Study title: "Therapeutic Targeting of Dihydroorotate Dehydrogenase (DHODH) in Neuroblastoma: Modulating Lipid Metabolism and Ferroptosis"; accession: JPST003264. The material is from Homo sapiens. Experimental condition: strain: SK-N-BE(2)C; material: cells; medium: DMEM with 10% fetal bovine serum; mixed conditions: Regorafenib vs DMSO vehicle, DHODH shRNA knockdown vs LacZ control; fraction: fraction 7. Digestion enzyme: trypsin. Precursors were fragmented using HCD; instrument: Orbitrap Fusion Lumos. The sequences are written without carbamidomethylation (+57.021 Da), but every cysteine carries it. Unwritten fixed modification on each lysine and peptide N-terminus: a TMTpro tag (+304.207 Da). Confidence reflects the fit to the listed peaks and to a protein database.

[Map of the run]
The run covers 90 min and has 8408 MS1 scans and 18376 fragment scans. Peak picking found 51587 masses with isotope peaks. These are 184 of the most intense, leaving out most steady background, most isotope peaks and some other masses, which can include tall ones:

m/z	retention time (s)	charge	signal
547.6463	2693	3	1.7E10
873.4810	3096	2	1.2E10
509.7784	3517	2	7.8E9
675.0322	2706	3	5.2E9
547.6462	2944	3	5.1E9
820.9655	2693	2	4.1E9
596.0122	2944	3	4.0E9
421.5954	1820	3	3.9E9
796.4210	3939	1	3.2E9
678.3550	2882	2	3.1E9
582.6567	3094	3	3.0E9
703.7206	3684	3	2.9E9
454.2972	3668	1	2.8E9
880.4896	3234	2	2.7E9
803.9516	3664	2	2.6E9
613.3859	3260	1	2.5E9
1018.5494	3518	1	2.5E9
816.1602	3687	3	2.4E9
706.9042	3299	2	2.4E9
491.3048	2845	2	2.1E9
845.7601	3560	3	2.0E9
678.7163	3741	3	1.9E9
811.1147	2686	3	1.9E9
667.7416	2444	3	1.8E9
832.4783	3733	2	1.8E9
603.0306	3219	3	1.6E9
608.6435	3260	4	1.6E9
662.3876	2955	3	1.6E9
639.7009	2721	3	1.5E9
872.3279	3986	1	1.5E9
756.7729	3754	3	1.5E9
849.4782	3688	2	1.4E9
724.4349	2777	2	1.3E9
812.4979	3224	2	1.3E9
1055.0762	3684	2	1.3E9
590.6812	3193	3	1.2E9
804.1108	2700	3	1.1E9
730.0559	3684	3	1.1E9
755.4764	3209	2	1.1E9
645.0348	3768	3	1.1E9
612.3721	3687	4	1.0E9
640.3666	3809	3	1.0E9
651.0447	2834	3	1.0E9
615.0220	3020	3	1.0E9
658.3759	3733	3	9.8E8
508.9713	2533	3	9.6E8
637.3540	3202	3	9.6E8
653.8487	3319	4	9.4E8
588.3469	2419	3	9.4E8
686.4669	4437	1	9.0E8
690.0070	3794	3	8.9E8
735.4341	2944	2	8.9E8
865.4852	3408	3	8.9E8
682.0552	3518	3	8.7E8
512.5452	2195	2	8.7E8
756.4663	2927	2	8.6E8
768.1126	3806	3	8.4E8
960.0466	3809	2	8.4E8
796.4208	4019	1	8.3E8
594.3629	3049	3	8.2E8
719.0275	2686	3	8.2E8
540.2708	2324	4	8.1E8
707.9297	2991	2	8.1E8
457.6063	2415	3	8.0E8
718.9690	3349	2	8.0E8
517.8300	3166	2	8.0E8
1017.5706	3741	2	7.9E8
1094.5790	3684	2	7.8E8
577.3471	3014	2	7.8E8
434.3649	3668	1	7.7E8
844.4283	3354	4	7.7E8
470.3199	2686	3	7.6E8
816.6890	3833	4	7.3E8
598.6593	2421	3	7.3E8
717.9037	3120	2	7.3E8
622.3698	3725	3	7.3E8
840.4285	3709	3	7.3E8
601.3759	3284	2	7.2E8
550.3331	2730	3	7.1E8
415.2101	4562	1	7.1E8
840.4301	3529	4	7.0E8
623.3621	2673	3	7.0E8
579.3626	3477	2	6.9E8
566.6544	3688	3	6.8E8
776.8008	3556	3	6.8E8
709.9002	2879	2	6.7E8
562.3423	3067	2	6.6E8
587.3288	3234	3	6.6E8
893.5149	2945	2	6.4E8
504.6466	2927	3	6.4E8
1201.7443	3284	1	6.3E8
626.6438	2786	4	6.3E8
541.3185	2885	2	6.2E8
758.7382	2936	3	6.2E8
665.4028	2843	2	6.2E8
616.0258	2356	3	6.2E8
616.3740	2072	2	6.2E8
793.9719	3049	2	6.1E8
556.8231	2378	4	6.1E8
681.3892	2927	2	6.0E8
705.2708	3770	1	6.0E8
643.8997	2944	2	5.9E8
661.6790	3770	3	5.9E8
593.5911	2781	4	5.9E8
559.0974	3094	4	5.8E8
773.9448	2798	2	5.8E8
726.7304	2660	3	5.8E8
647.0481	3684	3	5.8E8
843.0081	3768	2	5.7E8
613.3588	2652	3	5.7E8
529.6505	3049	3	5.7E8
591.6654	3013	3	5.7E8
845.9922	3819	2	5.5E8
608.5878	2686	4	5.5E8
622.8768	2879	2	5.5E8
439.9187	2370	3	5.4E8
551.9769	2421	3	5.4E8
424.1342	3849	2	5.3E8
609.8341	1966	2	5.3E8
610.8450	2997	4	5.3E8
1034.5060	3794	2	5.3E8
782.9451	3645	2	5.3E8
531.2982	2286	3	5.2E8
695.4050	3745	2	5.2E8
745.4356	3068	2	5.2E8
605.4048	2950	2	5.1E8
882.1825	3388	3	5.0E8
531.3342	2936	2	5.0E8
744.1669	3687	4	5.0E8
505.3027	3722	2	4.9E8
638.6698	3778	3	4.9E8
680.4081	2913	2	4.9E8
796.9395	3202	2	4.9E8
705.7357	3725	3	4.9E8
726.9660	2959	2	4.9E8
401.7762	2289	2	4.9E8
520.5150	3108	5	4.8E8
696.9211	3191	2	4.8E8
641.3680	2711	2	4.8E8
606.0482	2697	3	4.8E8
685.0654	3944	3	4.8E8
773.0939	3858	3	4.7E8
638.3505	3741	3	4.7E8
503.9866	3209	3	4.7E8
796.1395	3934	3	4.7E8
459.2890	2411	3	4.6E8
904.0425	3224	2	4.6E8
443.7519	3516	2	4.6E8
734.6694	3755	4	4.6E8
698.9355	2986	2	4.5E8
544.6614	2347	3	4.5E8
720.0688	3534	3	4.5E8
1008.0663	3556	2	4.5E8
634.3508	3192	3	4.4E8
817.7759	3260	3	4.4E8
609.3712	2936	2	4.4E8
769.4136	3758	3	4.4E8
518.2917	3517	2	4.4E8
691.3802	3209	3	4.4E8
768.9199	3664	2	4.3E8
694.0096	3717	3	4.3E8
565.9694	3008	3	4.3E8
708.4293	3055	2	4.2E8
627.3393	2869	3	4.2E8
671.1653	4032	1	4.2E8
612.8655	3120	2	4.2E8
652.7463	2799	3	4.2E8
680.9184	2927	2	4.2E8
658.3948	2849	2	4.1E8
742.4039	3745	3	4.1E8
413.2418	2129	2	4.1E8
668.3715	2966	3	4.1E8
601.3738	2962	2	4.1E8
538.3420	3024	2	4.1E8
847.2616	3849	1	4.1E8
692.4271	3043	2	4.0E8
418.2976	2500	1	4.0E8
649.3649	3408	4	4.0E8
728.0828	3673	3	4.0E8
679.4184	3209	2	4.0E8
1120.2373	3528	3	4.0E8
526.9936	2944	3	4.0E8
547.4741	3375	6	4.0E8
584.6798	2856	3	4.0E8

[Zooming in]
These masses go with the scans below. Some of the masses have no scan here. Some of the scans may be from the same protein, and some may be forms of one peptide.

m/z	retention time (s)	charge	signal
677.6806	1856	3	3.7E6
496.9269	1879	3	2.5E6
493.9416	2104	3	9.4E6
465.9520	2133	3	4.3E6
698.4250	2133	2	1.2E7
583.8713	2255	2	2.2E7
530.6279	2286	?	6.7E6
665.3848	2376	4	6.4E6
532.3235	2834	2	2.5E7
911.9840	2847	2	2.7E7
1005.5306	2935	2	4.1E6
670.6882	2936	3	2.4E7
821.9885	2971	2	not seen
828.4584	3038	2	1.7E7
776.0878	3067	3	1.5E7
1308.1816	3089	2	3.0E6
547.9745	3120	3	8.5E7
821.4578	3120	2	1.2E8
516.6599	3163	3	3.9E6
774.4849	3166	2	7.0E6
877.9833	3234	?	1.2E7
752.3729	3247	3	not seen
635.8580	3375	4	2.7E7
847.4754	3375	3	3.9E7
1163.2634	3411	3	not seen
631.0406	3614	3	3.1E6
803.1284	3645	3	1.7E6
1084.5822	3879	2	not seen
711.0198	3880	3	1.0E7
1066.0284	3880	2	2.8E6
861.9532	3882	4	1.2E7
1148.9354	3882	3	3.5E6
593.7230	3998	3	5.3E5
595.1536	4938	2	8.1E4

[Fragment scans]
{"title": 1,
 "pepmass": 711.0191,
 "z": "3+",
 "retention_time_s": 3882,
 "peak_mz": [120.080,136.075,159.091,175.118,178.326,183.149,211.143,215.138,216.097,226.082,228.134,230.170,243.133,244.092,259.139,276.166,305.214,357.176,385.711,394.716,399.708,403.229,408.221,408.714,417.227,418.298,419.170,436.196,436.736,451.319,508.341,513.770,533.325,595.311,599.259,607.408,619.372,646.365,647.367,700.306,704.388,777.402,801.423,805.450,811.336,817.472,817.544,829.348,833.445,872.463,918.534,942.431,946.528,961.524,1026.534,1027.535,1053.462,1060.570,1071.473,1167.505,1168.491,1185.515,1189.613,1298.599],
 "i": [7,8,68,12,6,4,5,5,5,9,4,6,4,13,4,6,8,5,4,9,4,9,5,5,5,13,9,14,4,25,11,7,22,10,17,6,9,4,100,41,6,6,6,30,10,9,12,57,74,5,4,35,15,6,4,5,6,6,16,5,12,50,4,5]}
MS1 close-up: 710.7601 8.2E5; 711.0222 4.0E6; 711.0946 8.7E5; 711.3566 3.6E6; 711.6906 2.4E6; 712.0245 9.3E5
Sequences that fit: {"LDNWLNELETYCTR": "very high"}
Source protein: Ras-related protein Rab-18 (RAB18, Q9NP72)
What each peak is: b3 = 647.367, b4 = 833.445, W immonium = 159.091, y6 = 829.348, y9 = 1185.515, y5 = 700.306, y7 = 942.431, a4 = 805.450, b2 = 533.325, y4 = 599.259, y8 = 1071.473, b5 = 946.528, y3 = 436.196, int NE = 244.092, b1 = 418.298, y1 = 175.118, y9-NH3 = 1168.491, y6-H2O = 811.336, y3-NH3 = 419.170, a3 = 619.372, int NE-H2O = 226.082, tag ion = 305.214, Y immonium = 136.075, y8-H2O = 1053.462, y2 = 276.166, b6 = 1060.570, int LNE = 357.176, int NE-CO = 216.097, y10 = 1298.599, int EL-CO = 215.138, y9-H2O = 1167.505, int LN = 228.134, b7 = 1189.613, y2-NH3 = 259.139, int EL = 243.133, a5 = 918.534

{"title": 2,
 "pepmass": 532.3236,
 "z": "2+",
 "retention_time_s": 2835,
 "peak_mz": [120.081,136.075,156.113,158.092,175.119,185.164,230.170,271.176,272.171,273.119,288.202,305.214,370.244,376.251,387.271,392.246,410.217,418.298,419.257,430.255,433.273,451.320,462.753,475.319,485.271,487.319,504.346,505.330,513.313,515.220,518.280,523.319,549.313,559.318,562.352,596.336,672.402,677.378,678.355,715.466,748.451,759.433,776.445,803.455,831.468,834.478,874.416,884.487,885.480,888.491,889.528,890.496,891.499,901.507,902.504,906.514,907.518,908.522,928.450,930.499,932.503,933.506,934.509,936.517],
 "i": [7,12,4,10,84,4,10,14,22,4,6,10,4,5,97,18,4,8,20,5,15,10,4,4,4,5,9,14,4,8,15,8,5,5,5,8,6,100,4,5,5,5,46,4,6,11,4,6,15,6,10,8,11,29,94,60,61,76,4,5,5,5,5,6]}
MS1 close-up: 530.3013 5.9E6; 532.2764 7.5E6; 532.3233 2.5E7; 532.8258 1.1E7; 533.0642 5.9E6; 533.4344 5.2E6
Sequences that fit: {"SLGDVLR": "very high"}
Source protein: Translation initiation factor eIF2B subunit epsilon (EIF2B5, Q13144)
What each peak is: b4 = 677.378, y3 = 387.271, y1 = 175.119, b5 = 776.445, b1 = 392.246, b2 = 505.330, y2-NH3 = 271.176, y1-NH3 = 158.092, b6 = 889.528, tag ion = 305.214, p-H2O++ = 523.319, y2 = 288.202, y6 = 672.402, b3 = 562.352, y5 = 559.318, b2-H2O = 487.319, a5 = 748.451, y3-NH3 = 370.244, y4-NH3 = 485.271

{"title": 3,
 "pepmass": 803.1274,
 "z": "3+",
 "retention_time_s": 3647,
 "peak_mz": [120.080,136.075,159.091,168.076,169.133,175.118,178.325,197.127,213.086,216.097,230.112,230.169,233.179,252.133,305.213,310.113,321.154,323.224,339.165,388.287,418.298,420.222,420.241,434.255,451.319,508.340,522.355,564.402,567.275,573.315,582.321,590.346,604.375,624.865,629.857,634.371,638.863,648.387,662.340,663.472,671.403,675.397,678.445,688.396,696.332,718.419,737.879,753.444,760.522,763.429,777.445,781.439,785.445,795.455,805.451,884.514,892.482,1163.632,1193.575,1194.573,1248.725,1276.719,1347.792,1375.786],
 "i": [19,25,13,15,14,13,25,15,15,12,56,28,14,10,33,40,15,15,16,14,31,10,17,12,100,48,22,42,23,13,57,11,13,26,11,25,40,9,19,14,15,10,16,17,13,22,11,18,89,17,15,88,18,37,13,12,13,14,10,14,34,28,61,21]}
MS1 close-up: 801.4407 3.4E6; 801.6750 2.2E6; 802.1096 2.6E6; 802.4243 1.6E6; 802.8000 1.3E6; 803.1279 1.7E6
Sequences that fit: {"DITFPPGSVEATQPVLK": "low", "EITFPPGSVEASQPVLK": "very low"}
More than one sequence is compatible with the scan.
Source protein: AT-rich interactive domain-containing protein 1A (ARID1A, O14497), if the peptide is right
What each peak is (top candidate): y1 = 451.319, y4 = 760.522, b4 = 781.439, y2 = 564.402, tag ion = 305.213, b3 = 634.371, int PPGSVE = 567.275, F immonium = 120.080, a4 = 753.444, b4-H2O = 763.429, b1 = 420.241, int PPGS = 339.165, y3 = 663.472, y13-NH3++ = 805.451, int PPG = 252.133

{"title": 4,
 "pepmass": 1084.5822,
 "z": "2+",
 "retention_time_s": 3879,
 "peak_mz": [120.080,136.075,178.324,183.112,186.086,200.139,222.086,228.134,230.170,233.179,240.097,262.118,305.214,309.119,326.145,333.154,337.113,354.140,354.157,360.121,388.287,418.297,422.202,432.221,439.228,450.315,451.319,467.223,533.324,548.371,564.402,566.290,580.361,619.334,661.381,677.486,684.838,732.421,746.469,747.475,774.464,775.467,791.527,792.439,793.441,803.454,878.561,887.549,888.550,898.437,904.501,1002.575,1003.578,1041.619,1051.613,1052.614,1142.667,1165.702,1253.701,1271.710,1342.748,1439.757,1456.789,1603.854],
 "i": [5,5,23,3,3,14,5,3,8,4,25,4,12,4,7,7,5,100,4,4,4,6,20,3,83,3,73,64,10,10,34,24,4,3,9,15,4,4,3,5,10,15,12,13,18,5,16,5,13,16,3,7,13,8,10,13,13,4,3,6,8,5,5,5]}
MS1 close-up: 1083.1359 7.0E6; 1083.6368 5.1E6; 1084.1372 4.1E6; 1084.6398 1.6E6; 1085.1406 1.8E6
Sequences that fit: unidentified

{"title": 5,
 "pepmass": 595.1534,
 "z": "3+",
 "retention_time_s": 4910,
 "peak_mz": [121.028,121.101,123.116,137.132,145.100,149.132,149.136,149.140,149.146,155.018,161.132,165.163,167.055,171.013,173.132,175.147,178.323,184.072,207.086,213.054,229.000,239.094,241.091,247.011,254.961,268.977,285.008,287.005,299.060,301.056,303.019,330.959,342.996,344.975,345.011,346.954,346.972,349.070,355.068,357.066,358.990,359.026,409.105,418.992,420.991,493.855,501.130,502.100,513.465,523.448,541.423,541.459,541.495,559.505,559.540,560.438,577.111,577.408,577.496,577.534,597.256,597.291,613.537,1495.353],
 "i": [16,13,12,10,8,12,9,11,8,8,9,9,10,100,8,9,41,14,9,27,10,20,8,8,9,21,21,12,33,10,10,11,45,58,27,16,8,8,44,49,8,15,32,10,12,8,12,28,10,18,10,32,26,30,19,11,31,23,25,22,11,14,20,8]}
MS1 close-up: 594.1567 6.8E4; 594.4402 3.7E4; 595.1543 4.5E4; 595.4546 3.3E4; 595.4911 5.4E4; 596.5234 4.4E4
Sequences that fit: none found

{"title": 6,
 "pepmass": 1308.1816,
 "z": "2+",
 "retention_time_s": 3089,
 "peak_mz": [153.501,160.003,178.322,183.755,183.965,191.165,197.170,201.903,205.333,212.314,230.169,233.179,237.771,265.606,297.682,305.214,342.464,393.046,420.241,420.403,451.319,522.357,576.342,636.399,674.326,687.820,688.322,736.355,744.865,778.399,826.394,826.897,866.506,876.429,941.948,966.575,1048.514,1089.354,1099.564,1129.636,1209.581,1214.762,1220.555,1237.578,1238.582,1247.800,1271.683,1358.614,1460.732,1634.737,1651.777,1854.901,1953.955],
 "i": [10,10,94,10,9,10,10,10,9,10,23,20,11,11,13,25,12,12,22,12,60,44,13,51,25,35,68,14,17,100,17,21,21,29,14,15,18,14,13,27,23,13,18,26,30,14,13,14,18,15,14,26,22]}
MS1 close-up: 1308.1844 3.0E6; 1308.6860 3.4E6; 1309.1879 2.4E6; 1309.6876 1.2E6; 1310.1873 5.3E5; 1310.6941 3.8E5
Sequences that fit: {"DRSDCLGEHLYVMVNAK": "very high"}
Source protein: Methylosome subunit pICln (CLNS1A, P54105)
What each peak is: b4 = 778.399, y1 = 451.319, y3 = 636.399, y2 = 522.357, b9++ = 687.820, b8 M+1 = 1238.582, b8 = 1237.578, tag ion = 305.214, a8 = 1209.581, b1 = 420.241, y5 = 866.506, b8-NH3 = 1220.555, b2 = 576.342

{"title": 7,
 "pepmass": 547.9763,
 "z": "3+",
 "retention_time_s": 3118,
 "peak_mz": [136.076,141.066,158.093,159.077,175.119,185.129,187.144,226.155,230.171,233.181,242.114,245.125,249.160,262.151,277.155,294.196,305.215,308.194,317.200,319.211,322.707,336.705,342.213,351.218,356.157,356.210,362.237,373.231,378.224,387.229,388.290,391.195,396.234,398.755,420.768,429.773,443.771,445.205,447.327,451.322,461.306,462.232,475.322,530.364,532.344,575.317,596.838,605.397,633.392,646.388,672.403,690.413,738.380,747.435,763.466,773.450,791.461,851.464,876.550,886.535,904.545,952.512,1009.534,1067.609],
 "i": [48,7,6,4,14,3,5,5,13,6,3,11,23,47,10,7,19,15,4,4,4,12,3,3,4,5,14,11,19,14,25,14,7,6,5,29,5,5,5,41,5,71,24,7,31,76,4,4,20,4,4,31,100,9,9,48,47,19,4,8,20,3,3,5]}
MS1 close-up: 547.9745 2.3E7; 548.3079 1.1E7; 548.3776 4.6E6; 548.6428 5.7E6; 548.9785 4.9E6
Sequences that fit: {"GLGTGTLYIAESR": "very high"}
Source protein: Methylosome subunit pICln (CLNS1A, P54105)
What each peak is: y6 = 738.380, y5 = 575.317, y4 = 462.232, Y immonium = 136.076, b6-H2O = 773.450, y2 = 262.151, b6 = 791.461, b5 = 690.413, b3 = 532.344, b2 = 475.322, int LY-CO = 249.160, b4 = 633.392, b7 = 904.545, tag ion = 305.215, y7 = 851.464, y3 = 391.195, y1 = 175.119, b1 = 362.237, y2-NH3 = 245.125, int LY = 277.155, a6 = 763.466, b7-H2O = 886.535, int GT-H2O = 141.066, y1-NH3 = 158.093, y4-NH3 = 445.205, a2 = 447.327, b8 = 1067.609, a4 = 605.397, a7 = 876.550, b5-H2O = 672.403, int GT = 159.077, y8 = 952.512, y9 = 1009.534, int IA = 185.129

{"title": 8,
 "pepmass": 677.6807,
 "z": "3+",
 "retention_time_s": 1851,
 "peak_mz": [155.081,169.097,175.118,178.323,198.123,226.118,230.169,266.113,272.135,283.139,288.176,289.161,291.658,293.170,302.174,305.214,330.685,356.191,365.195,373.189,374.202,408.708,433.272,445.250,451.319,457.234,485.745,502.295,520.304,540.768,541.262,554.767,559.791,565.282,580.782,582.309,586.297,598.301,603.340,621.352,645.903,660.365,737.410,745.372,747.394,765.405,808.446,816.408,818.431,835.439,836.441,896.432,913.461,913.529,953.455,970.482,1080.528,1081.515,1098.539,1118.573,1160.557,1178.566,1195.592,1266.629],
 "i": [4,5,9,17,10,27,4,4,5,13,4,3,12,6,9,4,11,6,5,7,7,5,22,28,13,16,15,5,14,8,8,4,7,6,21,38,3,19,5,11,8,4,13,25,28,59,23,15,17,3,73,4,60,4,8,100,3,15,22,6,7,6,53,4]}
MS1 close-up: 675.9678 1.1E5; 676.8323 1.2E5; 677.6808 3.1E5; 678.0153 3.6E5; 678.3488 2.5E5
Sequences that fit: {"QSTGSAPQGPAYHGVNR": "very high"}
Source protein: AT-rich interactive domain-containing protein 1A (ARID1A, O14497)
What each peak is: y9 = 970.482, b6 = 836.441, y8 = 913.461, b5 = 765.405, y11 = 1195.592, y5 = 582.309, y4 = 445.250, b5-H2O = 747.394, int PQ = 226.118, y6 = 745.372, a6 = 808.446, y10 = 1098.539, b1 = 433.272, y11++ = 598.301, b6-H2O = 818.431, y8++ = 457.234, y7 = 816.408, y10-NH3 = 1081.515, y9++ = 485.745, b2 = 520.304, a5 = 737.410, int PQG = 283.139, y5++ = 291.658, b3 = 621.352, int PQ-CO = 198.123, y1 = 175.118, y10-NH3++ = 541.262, y9-NH3 = 953.455, y6++ = 373.189, y5-NH3 = 565.282, y11-NH3 = 1178.566, b9 = 1118.573, y2-NH3 = 272.135, b2-H2O = 502.295, int AP = 169.097, y7++ = 408.708, b3-H2O = 603.340, y8-NH3 = 896.432, y12 = 1266.629, int GP = 155.081, b4-H2O = 660.365, tag ion = 305.214, y2 = 289.161

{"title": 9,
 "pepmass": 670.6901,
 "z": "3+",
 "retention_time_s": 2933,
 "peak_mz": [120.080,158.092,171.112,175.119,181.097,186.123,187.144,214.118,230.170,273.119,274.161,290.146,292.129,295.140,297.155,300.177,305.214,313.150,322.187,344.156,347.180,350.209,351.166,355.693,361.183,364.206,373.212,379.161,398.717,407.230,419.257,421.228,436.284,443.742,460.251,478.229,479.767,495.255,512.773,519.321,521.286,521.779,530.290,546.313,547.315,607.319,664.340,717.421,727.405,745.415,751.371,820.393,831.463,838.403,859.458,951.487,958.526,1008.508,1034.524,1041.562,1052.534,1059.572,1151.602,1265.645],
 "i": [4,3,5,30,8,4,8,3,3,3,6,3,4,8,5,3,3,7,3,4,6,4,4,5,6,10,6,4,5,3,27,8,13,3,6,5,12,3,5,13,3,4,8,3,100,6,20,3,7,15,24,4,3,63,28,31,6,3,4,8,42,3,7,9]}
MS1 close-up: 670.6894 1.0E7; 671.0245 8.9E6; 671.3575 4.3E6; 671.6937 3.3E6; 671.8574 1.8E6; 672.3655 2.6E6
Sequences that fit: {"NQPTNVTLSSGFVADR": "very high"}
Source protein: Ribonucleases P/MRP protein subunit POP1 (POP1, Q99575)
What each peak is: b2 = 547.315, y8 = 838.403, y10 = 1052.534, y9 = 951.487, y1 = 175.119, b5 = 859.458, b1 = 419.257, y7 = 751.371, y6 = 664.340, b4 = 745.415, a2 = 519.321, y12 = 1265.645, b2-NH3 = 530.290, int PTN-H2O = 295.140, b7-H2O = 1041.562, y3++ = 181.097, int PTN = 313.150, y11 = 1151.602, b4-H2O = 727.405, y5 = 607.319, y4 = 460.251, b6 = 958.526, y3 = 361.183, int VA = 171.112, int SSGF = 379.161, y3-NH3 = 344.156, int SGF = 292.129, F immonium = 120.080, y10-H2O = 1034.524, int NV-CO = 186.123, y8-H2O = 820.393, tag ion = 305.214, y2-NH3 = 273.119, a5 = 831.463, int NV = 214.118, b7 = 1059.572, y1-NH3 = 158.092, y2 = 290.146, a4 = 717.421

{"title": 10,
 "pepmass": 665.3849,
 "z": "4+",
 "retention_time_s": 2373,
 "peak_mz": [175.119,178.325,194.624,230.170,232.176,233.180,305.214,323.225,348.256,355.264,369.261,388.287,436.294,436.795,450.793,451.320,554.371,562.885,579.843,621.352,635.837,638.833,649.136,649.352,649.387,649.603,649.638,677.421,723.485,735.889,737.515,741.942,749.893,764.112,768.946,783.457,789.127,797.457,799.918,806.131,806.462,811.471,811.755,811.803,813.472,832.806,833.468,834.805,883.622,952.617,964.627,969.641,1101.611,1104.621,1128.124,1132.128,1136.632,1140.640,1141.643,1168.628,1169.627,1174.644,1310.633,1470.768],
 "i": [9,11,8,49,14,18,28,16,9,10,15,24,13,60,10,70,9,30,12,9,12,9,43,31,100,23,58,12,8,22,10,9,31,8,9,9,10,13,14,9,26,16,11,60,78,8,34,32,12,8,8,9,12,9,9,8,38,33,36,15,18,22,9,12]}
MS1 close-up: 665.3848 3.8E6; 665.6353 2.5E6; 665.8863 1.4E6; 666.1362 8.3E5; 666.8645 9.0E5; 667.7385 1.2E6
Sequences that fit: {"KYM(ox)EENDQLKK": "very high"}
Source protein: B-cell receptor-associated protein 31 (BCAP31, P51572)
What each peak is: p-CH4SO++++ = 649.387, y1 = 451.320, p-CH4SO++++ M+1 = 649.638, y4++ = 562.885, tag ion = 305.214, y8++ = 806.462, b1++ = 369.261, y8-H2O++ = 797.457, y2 = 883.622, b7-CH4SO = 1470.768, y6++ = 677.421, b2++ = 450.793, b1 = 737.515, y7++ = 741.942, y4-NH3++ = 554.371

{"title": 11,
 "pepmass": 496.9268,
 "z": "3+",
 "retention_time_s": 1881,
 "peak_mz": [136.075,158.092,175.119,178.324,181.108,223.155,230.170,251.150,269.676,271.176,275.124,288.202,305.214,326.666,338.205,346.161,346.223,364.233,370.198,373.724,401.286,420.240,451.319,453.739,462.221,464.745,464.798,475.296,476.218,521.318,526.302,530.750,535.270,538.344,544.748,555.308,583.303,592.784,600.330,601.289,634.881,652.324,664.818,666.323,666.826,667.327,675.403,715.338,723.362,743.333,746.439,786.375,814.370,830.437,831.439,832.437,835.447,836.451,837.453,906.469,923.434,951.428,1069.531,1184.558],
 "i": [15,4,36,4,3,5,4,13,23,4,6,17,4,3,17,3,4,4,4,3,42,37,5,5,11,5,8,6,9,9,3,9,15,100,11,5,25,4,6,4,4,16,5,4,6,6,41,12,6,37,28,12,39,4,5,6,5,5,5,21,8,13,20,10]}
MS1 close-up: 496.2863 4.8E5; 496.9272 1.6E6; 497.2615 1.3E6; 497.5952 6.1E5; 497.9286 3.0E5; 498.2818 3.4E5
Sequences that fit: {"DYCAHHLIR": "very high"}
Source protein: NADH dehydrogenase [ubiquinone] 1 beta subcomplex subunit 7 (NDUFB7, P17568)
What each peak is: y4 = 538.344, y3 = 401.286, y5 = 675.403, b4 = 814.370, b1 = 420.240, b3 = 743.333, y1 = 175.119, y6 = 746.439, b2 = 583.303, y4++ = 269.676, y7 = 906.469, y8 = 1069.531, y2 = 288.202, y5++ = 338.205, Y immonium = 136.075, y8++ = 535.270, int HL = 251.150, b5 = 951.428, a3 = 715.338, a4 = 786.375, b6++ = 544.748, b5++ = 476.218, y4-NH3 = 521.318, a5 = 923.434, int HH = 275.124, int HL-CO = 223.155, y7++ = 453.739, a2 = 555.308, b7++ = 601.289, int HLI = 364.233, y2-NH3 = 271.176, y1-NH3 = 158.092, tag ion = 305.214, int AHH = 346.161, y6++ = 373.724

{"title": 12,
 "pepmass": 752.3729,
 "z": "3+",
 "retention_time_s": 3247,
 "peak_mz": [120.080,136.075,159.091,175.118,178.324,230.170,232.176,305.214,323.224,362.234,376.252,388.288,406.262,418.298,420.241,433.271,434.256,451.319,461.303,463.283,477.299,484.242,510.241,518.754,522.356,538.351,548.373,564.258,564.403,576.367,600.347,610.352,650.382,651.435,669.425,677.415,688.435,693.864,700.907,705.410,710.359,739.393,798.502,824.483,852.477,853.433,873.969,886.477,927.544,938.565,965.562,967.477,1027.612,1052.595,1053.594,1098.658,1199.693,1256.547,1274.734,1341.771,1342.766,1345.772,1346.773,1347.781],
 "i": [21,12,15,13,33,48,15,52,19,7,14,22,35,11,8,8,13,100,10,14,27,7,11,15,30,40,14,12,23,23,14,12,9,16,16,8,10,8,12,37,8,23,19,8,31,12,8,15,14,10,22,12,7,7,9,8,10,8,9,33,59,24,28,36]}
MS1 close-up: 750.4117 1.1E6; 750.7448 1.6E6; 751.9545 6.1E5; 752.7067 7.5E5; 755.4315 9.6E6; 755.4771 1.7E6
Sequences that fit: {"ASFENNCEIGCFAK": "very high"}
Source protein: Eukaryotic translation initiation factor 6 (EIF6, P56537)
What each peak is: y1 = 451.319, tag ion = 305.214, y2 = 522.356, b4 = 739.393, F immonium = 120.080, y3 = 669.425, y5 = 886.477, b2 = 463.283, b1 = 376.252, b5 = 853.433, b3 = 610.352, b6 = 967.477, b8 = 1256.547

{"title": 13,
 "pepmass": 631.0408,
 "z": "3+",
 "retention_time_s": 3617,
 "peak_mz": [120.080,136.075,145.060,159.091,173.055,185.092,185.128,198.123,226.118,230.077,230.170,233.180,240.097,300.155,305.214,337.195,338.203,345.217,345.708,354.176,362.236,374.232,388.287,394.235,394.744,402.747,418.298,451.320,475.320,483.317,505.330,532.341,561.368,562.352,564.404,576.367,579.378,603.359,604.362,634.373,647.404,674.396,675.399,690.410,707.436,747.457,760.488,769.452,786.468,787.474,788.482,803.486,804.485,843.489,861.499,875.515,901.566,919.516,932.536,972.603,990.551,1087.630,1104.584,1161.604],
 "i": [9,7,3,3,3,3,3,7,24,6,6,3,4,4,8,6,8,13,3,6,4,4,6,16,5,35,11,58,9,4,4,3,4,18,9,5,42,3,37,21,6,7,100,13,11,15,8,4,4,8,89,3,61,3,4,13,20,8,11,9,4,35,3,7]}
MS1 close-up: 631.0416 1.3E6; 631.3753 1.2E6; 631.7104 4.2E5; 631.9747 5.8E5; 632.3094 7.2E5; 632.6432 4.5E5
Sequences that fit: {"GLEALLADPQQK": "very high"}
Source protein: Nucleolar protein 11 (NOL11, Q9H8H0)
What each peak is: b4 = 675.399, b5 = 788.482, y4 = 804.485, y1 = 451.320, y2 = 579.378, b3 = 604.362, y4++ = 402.747, b8 = 1087.630, int PQ = 226.118, b6 = 901.566, y2-NH3 = 562.352, y4-NH3++ = 394.235, y3-NH3 = 690.410, y3 = 707.436, b2 = 475.320, b7 = 972.603, a5 = 760.488, tag ion = 305.214, y5 = 919.516, int PQ-CO = 198.123, int PQQ = 354.176, a4 = 647.404, a3 = 576.367, int LAD = 300.155, b1 = 362.236, y2-H2O = 561.368, y6 = 990.551, int AL = 185.128, y3-NH3++ = 345.708

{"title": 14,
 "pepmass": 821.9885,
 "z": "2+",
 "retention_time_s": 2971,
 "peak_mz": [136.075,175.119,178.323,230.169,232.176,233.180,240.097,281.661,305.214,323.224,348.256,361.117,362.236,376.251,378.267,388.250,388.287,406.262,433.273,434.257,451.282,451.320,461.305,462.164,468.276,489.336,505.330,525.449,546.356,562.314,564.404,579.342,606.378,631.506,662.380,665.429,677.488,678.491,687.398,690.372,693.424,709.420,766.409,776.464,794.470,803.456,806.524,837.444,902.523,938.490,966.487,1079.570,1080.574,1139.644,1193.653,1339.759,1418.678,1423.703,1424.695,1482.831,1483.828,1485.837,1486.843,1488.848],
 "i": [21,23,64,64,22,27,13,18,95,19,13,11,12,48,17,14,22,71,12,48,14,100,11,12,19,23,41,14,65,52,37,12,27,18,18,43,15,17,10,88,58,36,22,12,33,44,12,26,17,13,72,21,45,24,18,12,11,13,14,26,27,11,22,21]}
Sequences that fit: {"TVTCAEILK": "very high"}
Source protein: Ribonuclease P protein subunit p25 (RPP25, Q9BUL9)
What each peak is: y1 = 451.320, tag ion = 305.214, b6 = 966.487, b1 = 406.262, b2 = 505.330, y2 = 564.404, b3 = 606.378, b5 = 837.444, b4 = 766.409, b7 = 1079.570, a1 = 378.267, y3 = 677.488, a6 = 938.490, int TCAE = 462.164, y4 = 806.524, int CAE = 361.117

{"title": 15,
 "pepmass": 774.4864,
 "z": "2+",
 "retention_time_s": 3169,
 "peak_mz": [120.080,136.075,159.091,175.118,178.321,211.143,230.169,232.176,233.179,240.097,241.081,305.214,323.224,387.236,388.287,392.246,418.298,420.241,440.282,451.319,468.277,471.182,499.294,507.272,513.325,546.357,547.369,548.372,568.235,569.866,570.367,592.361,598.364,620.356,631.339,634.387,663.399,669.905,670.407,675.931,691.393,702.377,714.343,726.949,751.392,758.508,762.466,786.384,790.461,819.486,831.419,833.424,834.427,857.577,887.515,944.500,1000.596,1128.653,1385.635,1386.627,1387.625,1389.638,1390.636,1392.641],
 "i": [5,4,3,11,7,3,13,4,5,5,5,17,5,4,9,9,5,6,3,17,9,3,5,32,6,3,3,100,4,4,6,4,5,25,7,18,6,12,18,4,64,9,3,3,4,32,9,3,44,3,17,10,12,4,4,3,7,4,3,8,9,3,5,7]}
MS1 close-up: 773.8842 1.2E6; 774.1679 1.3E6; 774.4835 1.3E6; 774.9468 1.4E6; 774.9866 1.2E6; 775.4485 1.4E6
Sequences that fit: {"SDIAVPIPK": "very high"}
Source protein: Quinone oxidoreductase (CRYZ, Q08257)
What each peak is: y2 = 548.372, b4 = 691.393, b5 = 790.461, y4 = 758.508, b2 = 507.272, b3 = 620.356, tag ion = 305.214, y1 = 451.319, a5 = 762.466, b1 = 392.246, b7 = 1000.596, a4 = 663.399, y8-H2O++ = 569.866, y5 = 857.577, b6 = 887.515, a3 = 592.361, int PI = 211.143

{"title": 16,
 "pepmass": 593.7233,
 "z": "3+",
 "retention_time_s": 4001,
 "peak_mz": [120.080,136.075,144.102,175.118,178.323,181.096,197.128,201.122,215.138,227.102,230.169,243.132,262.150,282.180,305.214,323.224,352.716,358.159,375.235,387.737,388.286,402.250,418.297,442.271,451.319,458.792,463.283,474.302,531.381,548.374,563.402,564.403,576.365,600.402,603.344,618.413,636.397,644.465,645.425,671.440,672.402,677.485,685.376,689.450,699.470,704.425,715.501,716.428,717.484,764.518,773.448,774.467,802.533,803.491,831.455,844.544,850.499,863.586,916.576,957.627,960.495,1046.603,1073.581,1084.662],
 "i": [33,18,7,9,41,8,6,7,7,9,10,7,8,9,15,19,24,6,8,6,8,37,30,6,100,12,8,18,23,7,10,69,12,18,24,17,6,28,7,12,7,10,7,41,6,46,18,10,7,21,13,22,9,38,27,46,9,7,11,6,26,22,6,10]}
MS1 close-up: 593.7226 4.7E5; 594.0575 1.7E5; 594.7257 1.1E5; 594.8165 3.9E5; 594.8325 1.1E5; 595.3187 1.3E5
Sequences that fit: {"SALQVLVSILK": "very high"}
Source protein: Condensin-2 complex subunit D3 (NCAPD3, P42695)
What each peak is: y1 = 451.319, y2 = 564.403, b4 = 704.425, b5 = 803.491, y4 = 764.518, tag ion = 305.214, b3 = 576.365, b6 = 916.576, y3 = 677.485, b8-H2O = 1084.662, b2 = 463.283, y5 = 863.586, a3 = 548.374

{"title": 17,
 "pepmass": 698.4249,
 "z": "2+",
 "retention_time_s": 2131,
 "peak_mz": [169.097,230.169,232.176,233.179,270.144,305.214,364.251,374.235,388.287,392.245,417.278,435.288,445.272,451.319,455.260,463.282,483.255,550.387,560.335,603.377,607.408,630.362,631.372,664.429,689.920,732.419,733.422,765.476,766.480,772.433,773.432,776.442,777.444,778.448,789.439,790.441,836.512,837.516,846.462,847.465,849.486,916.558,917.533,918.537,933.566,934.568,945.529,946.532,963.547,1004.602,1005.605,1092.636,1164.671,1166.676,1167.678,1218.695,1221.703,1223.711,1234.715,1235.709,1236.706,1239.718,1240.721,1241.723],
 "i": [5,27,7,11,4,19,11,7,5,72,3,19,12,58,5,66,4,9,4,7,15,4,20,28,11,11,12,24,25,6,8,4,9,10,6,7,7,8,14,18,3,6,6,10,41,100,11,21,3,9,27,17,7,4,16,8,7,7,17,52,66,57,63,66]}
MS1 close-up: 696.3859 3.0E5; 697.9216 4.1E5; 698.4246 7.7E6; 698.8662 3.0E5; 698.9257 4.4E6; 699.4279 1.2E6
Sequences that fit: {"SAPATGGVK": "very high"}
Source protein: Histone H3.1 (H3C1, P68431) (or a close relative)
What each peak is: b1 = 392.245, b2 = 463.282, y1 = 451.319, y7 = 933.566, y4 = 664.429, y5 = 765.476, b4 = 631.372, a2 = 435.288, tag ion = 305.214, y3 = 607.408, b7 = 846.462, b2-H2O = 445.272, b8 = 945.529, b5 = 732.419, a1 = 364.251, y2 = 550.387, y8 = 1004.602, y6 = 836.512, a4 = 603.377, y5-H2O++ = 374.235, a8 = 917.533, b6 = 789.439, b3 = 560.335, int PATGGV = 483.255, int PAT = 270.144

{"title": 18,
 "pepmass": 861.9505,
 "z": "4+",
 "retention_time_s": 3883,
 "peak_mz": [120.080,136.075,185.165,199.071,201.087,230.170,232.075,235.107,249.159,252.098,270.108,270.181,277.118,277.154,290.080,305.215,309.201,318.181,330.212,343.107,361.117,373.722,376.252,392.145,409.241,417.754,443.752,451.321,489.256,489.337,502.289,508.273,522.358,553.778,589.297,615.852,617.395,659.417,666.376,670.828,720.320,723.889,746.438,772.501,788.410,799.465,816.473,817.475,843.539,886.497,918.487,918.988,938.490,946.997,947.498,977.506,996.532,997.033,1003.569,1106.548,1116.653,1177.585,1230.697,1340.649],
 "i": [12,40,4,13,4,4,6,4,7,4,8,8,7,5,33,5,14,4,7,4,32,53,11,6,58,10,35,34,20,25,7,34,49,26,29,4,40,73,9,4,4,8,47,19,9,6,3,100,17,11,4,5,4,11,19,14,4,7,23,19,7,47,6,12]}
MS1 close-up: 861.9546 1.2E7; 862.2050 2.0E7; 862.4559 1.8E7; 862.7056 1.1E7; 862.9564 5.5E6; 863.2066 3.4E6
Sequences that fit: {"ALQEACEAYLVGLFEDTNLCAIHAK": "very high"}
Source protein: Histone H3.1 (H3C1, P68431)
What each peak is: b5 = 817.475, y3 = 659.417, y2 = 522.358, b4 = 746.438, b8 = 1177.585, b3 = 617.395, Y immonium = 136.075, y1 = 451.321, int CE = 290.080, int EAC = 361.117, b2 = 489.337, y6 = 1003.569, y14++ M+1 = 947.498, b7 = 1106.548, y4 = 772.501, y5 = 843.539, b6 = 977.506, F immonium = 120.080, b9 = 1340.649, y14++ = 946.997, b1 = 376.252, y11++ = 788.410, y9++ = 666.376, y10++ = 723.889, int LVG = 270.181, int FE = 277.118, y6++ = 502.289, y15++ M+1 = 997.033, y7 = 1116.653, y3++ = 330.212, int YL-CO = 249.159, int FED = 392.145, int AC = 232.075, b5-H2O = 799.465, y8 = 1230.697, y13++ M+1 = 918.988, int YL = 277.154, tag ion = 305.215, int EA = 201.087, y13++ = 918.487, y8++ = 615.852, y15++ = 996.532, int GLF = 318.181, int AY = 235.107, int EAC-H2O = 343.107, y14-NH3++ = 938.490

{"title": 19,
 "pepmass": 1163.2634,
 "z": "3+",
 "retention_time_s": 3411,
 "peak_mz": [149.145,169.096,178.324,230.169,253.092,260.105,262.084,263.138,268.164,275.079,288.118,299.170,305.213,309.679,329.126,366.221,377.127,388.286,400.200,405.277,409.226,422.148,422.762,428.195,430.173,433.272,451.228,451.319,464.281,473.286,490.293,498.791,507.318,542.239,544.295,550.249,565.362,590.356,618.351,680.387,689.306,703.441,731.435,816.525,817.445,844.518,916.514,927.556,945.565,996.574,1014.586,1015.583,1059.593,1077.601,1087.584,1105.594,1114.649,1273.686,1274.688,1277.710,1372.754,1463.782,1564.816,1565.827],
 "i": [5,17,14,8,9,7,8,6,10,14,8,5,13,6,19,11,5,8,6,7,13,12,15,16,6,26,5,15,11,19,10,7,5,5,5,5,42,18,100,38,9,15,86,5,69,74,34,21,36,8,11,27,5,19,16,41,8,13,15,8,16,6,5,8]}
Sequences that fit: {"QGQIITCPAVCNFQTGEYVVVHDNK selected as M+2": "high"}
Source protein: Nucleolar protein 11 (NOL11, Q9H8H0)
What each peak is: b3 = 618.351, b4 = 731.435, b5 = 844.518, y4 = 817.445, y2 = 565.362, b7 = 1105.594, y3 = 680.387, b6 = 945.565, y5 = 916.514, y6 = 1015.583, b1 = 433.272, b6-H2O = 927.556, int CPA = 329.126, a7 = 1077.601, a3 = 590.356, int PA = 169.096, int CPAV = 428.195, b7-H2O = 1087.584, b10 = 1372.754, a4 = 703.441, b9 M+1 = 1274.688, y1 = 451.319, int CN = 275.079, y4++ = 409.226, tag ion = 305.213, b9 = 1273.686, int CNF = 422.148, b2 = 490.293, int PAV = 268.164, int HD = 253.092, int PAVCNF = 689.306, int TGE = 288.118, y8 = 1277.710, int TC = 262.084, y11 M+1 = 1565.827, y7 = 1114.649, int VC = 260.105, a1 = 405.277, int YV = 263.138, y10 = 1463.782, int TCPA = 430.173, y11 = 1564.816, int PAVCN = 542.239, a5 = 816.525, int GQI = 299.170, int VVHD = 451.228

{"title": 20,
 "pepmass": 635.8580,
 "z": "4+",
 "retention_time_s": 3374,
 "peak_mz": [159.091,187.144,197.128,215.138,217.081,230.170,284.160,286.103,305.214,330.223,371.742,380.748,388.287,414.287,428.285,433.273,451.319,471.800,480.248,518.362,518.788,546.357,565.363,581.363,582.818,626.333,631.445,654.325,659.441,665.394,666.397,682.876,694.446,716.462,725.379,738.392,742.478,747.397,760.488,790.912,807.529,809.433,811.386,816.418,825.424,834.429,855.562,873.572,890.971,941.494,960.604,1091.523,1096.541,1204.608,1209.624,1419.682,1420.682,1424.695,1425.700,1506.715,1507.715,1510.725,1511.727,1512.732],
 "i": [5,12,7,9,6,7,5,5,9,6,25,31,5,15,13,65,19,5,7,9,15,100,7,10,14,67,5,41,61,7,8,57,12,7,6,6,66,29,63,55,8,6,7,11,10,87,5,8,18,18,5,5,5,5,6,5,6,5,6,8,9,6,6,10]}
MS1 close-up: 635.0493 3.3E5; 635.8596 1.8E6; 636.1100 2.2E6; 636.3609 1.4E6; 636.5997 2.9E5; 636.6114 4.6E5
Sequences that fit: {"QLLTLSSELSQARDENK": "very high"}
Source protein: Ezrin (EZR, P15311)
What each peak is: b2 = 546.357, y12++ = 834.429, y8++ = 626.333, b4-H2O = 742.478, b1 = 433.273, b4 = 760.488, b3 = 659.441, y9++ = 682.876, y11++ = 790.912, y10++ = 747.397, y1 = 451.319, y14++ = 941.494, y13++ = 890.971, y6++ = 518.788, y7++ = 582.818, int LT-CO = 187.144, y12-H2O++ = 825.424, tag ion = 305.214, int LT = 215.138, a2 = 518.362, b5 = 873.572, int LT-H2O = 197.128, y2 = 565.363, int SE = 217.081, y10-H2O++ = 738.392, y4 = 809.433, b5-H2O = 855.562, b6 = 960.604, a3 = 631.445

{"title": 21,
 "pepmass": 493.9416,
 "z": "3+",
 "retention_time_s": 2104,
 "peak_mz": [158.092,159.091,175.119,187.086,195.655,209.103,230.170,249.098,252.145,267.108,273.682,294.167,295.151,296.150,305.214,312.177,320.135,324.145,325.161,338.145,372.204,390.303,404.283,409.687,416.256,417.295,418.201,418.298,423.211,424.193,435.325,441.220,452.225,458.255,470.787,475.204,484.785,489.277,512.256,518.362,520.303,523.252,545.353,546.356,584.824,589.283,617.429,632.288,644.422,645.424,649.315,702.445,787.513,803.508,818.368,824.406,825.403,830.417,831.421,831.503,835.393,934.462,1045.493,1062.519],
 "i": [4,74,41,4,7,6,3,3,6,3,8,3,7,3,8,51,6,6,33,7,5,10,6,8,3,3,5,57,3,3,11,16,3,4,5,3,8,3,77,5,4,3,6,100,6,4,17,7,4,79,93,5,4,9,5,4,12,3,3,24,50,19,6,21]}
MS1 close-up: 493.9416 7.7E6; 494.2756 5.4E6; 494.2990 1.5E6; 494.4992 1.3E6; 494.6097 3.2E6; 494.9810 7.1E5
Sequences that fit: {"IQVWHAEHR": "very high"}
Source protein: Ezrin (EZR, P15311)
What each peak is: b2 = 546.356, y5 = 649.315, b3 = 645.424, y4 = 512.256, W immonium = 159.091, b1 = 418.298, y2 = 312.177, y6 = 835.393, y1 = 175.119, y5++ = 325.161, b4 = 831.503, y8 = 1062.519, y7 = 934.462, a3 = 617.429, y3 = 441.220, a1 = 390.303, a4 = 803.508, y6-NH3++ = 409.687, tag ion = 305.214, b5++ = 484.785, y5-NH3 = 632.288, int HAE = 338.145, y2-NH3 = 295.151, int HA = 209.103, int WH = 324.145, int HAE-H2O = 320.135, y8-NH3 = 1045.493, b7++ = 584.824, y6++ = 418.201, a2 = 518.362, y6-NH3 = 818.368, y1-NH3 = 158.092, b6++ = 520.303, int HAEH = 475.204, y3-NH3 = 424.193, int EH = 267.108, int EH-H2O = 249.098, y8-NH3++ = 523.252, y3-H2O = 423.211, y2-H2O = 294.167, int WH-CO = 296.150

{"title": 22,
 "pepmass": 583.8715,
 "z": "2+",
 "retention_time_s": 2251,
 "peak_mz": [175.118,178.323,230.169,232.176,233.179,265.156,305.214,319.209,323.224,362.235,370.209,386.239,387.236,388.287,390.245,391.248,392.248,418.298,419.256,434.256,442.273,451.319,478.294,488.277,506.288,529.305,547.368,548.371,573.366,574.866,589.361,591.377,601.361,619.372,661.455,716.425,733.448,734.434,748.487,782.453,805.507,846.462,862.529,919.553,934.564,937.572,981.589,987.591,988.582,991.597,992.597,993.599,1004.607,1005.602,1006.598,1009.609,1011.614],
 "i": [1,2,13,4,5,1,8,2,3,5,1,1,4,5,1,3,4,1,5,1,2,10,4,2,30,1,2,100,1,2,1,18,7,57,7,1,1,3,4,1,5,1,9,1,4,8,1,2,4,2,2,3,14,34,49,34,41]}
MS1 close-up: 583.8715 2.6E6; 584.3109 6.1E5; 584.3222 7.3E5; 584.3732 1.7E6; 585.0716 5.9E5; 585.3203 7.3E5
Sequences that fit: unknown

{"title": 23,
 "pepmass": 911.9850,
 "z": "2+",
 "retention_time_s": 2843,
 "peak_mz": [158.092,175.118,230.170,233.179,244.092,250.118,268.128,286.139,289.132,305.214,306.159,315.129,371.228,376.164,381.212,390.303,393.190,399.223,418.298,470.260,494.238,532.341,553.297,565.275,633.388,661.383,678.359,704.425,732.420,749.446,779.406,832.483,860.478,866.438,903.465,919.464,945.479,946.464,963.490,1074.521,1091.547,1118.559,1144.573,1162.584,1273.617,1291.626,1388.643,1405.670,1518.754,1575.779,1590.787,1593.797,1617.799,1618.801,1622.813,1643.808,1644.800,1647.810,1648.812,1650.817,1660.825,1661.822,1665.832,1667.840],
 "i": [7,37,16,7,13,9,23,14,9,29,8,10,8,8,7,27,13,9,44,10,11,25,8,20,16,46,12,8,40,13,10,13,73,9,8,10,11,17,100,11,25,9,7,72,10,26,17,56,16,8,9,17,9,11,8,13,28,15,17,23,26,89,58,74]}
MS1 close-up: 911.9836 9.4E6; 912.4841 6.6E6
Sequences that fit: {"LNEAQPSTIATSMR": "very high"}
Source protein: Eukaryotic translation initiation factor 6 (EIF6, P56537)
What each peak is: y9 = 963.490, b5 = 860.478, y11 = 1162.584, y13 = 1405.670, b3 = 661.383, b1 = 418.298, b4 = 732.420, y1 = 175.118, tag ion = 305.214, a1 = 390.303, y12 = 1291.626, y10 = 1091.547, b2 = 532.341, int PST-H2O = 268.128, y5 = 565.275, y9-NH3 = 946.464, y13-NH3 = 1388.643, a3 = 633.388, int PST = 286.139, int NE = 244.092, a5 = 832.483, y3 = 393.190, y6 = 678.359, y9-H2O = 945.479, y10-NH3 = 1074.521, y4 = 494.238, int NEA = 315.129, int PSTIA = 470.260, y7 = 779.406, y12-H2O = 1273.617, int PSTI = 399.223, y2-NH3 = 289.132, y8 = 866.438, y2 = 306.159, y3-NH3 = 376.164, a4 = 704.425, p-NH3++ = 903.465, y11-H2O = 1144.573, y1-NH3 = 158.092

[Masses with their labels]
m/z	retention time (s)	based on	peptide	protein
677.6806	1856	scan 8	QSTGSAPQGPAYHGVNR	ARID1A
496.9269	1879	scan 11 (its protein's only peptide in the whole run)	DYCAHHLIR	NDUFB7 (rests on one peptide)
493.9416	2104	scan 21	IQVWHAEHR	EZR
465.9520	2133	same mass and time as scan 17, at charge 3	SAPATGGVK	H3C1 (or a close relative)
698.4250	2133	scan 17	SAPATGGVK	H3C1 (or a close relative)
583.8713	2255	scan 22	unknown	-
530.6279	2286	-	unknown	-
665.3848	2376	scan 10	KYM(ox)EENDQLKK	BCAP31
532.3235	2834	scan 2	SLGDVLR	EIF2B5
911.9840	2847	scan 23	LNEAQPSTIATSMR	EIF6
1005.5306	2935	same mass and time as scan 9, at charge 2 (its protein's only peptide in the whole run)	NQPTNVTLSSGFVADR	POP1 (rests on one peptide)
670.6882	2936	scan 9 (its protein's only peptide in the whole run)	NQPTNVTLSSGFVADR	POP1 (rests on one peptide)
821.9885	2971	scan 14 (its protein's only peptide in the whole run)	TVTCAEILK	RPP25 (rests on one peptide)
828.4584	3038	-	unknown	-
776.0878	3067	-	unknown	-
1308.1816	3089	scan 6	DRSDCLGEHLYVMVNAK	CLNS1A
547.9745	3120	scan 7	GLGTGTLYIAESR	CLNS1A
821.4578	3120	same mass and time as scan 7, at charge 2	GLGTGTLYIAESR	CLNS1A
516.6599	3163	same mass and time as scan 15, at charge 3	SDIAVPIPK	CRYZ
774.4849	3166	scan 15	SDIAVPIPK	CRYZ
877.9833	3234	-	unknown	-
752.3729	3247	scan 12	ASFENNCEIGCFAK	EIF6
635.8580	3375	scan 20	QLLTLSSELSQARDENK	EZR
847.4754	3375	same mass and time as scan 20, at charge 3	QLLTLSSELSQARDENK	EZR
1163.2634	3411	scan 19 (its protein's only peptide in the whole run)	QGQIITCPAVCNFQTGEYVVVHDNK selected as M+2	NOL11 (rests on one peptide)
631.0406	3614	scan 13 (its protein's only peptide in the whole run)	GLEALLADPQQK	NOL11 (rests on one peptide)
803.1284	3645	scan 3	DITFPPGSVEATQPVLK (uncertain)	ARID1A, if the peptide is right
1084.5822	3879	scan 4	unknown	-
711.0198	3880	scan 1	LDNWLNELETYCTR	RAB18
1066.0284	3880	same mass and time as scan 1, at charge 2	LDNWLNELETYCTR	RAB18
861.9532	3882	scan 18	ALQEACEAYLVGLFEDTNLCAIHAK	H3C1
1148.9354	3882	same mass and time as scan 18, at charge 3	ALQEACEAYLVGLFEDTNLCAIHAK	H3C1
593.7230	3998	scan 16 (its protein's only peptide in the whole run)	SALQVLVSILK	NCAPD3 (rests on one peptide)
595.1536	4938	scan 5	unknown	-

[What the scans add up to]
- Scans 6 and 7: 2 peptides of Methylosome subunit pICln (CLNS1A, P54105). These scans cover residues 31-43 and 69-85 of its 237 residues.
- Scans 12 and 23: 2 peptides of Eukaryotic translation initiation factor 6 (EIF6, P56537). These scans cover residues 5-18 and 224-237 of its 245 residues.
- Scans 13 and 19: 2 peptides of Nucleolar protein 11 (NOL11, Q9H8H0). These scans cover residues 61-85 and 131-142 of its 719 residues.
- Scans 17 and 18: 2 peptides of Histone H3.1 (H3C1, P68431). These scans cover residues 29-37 and 92-116 of its 136 residues. 1 of the peptides could also come from a close relative.
- Scans 20 and 21: 2 peptides of Ezrin (EZR, P15311). These scans cover residues 172-180 and 530-546 of its 586 residues.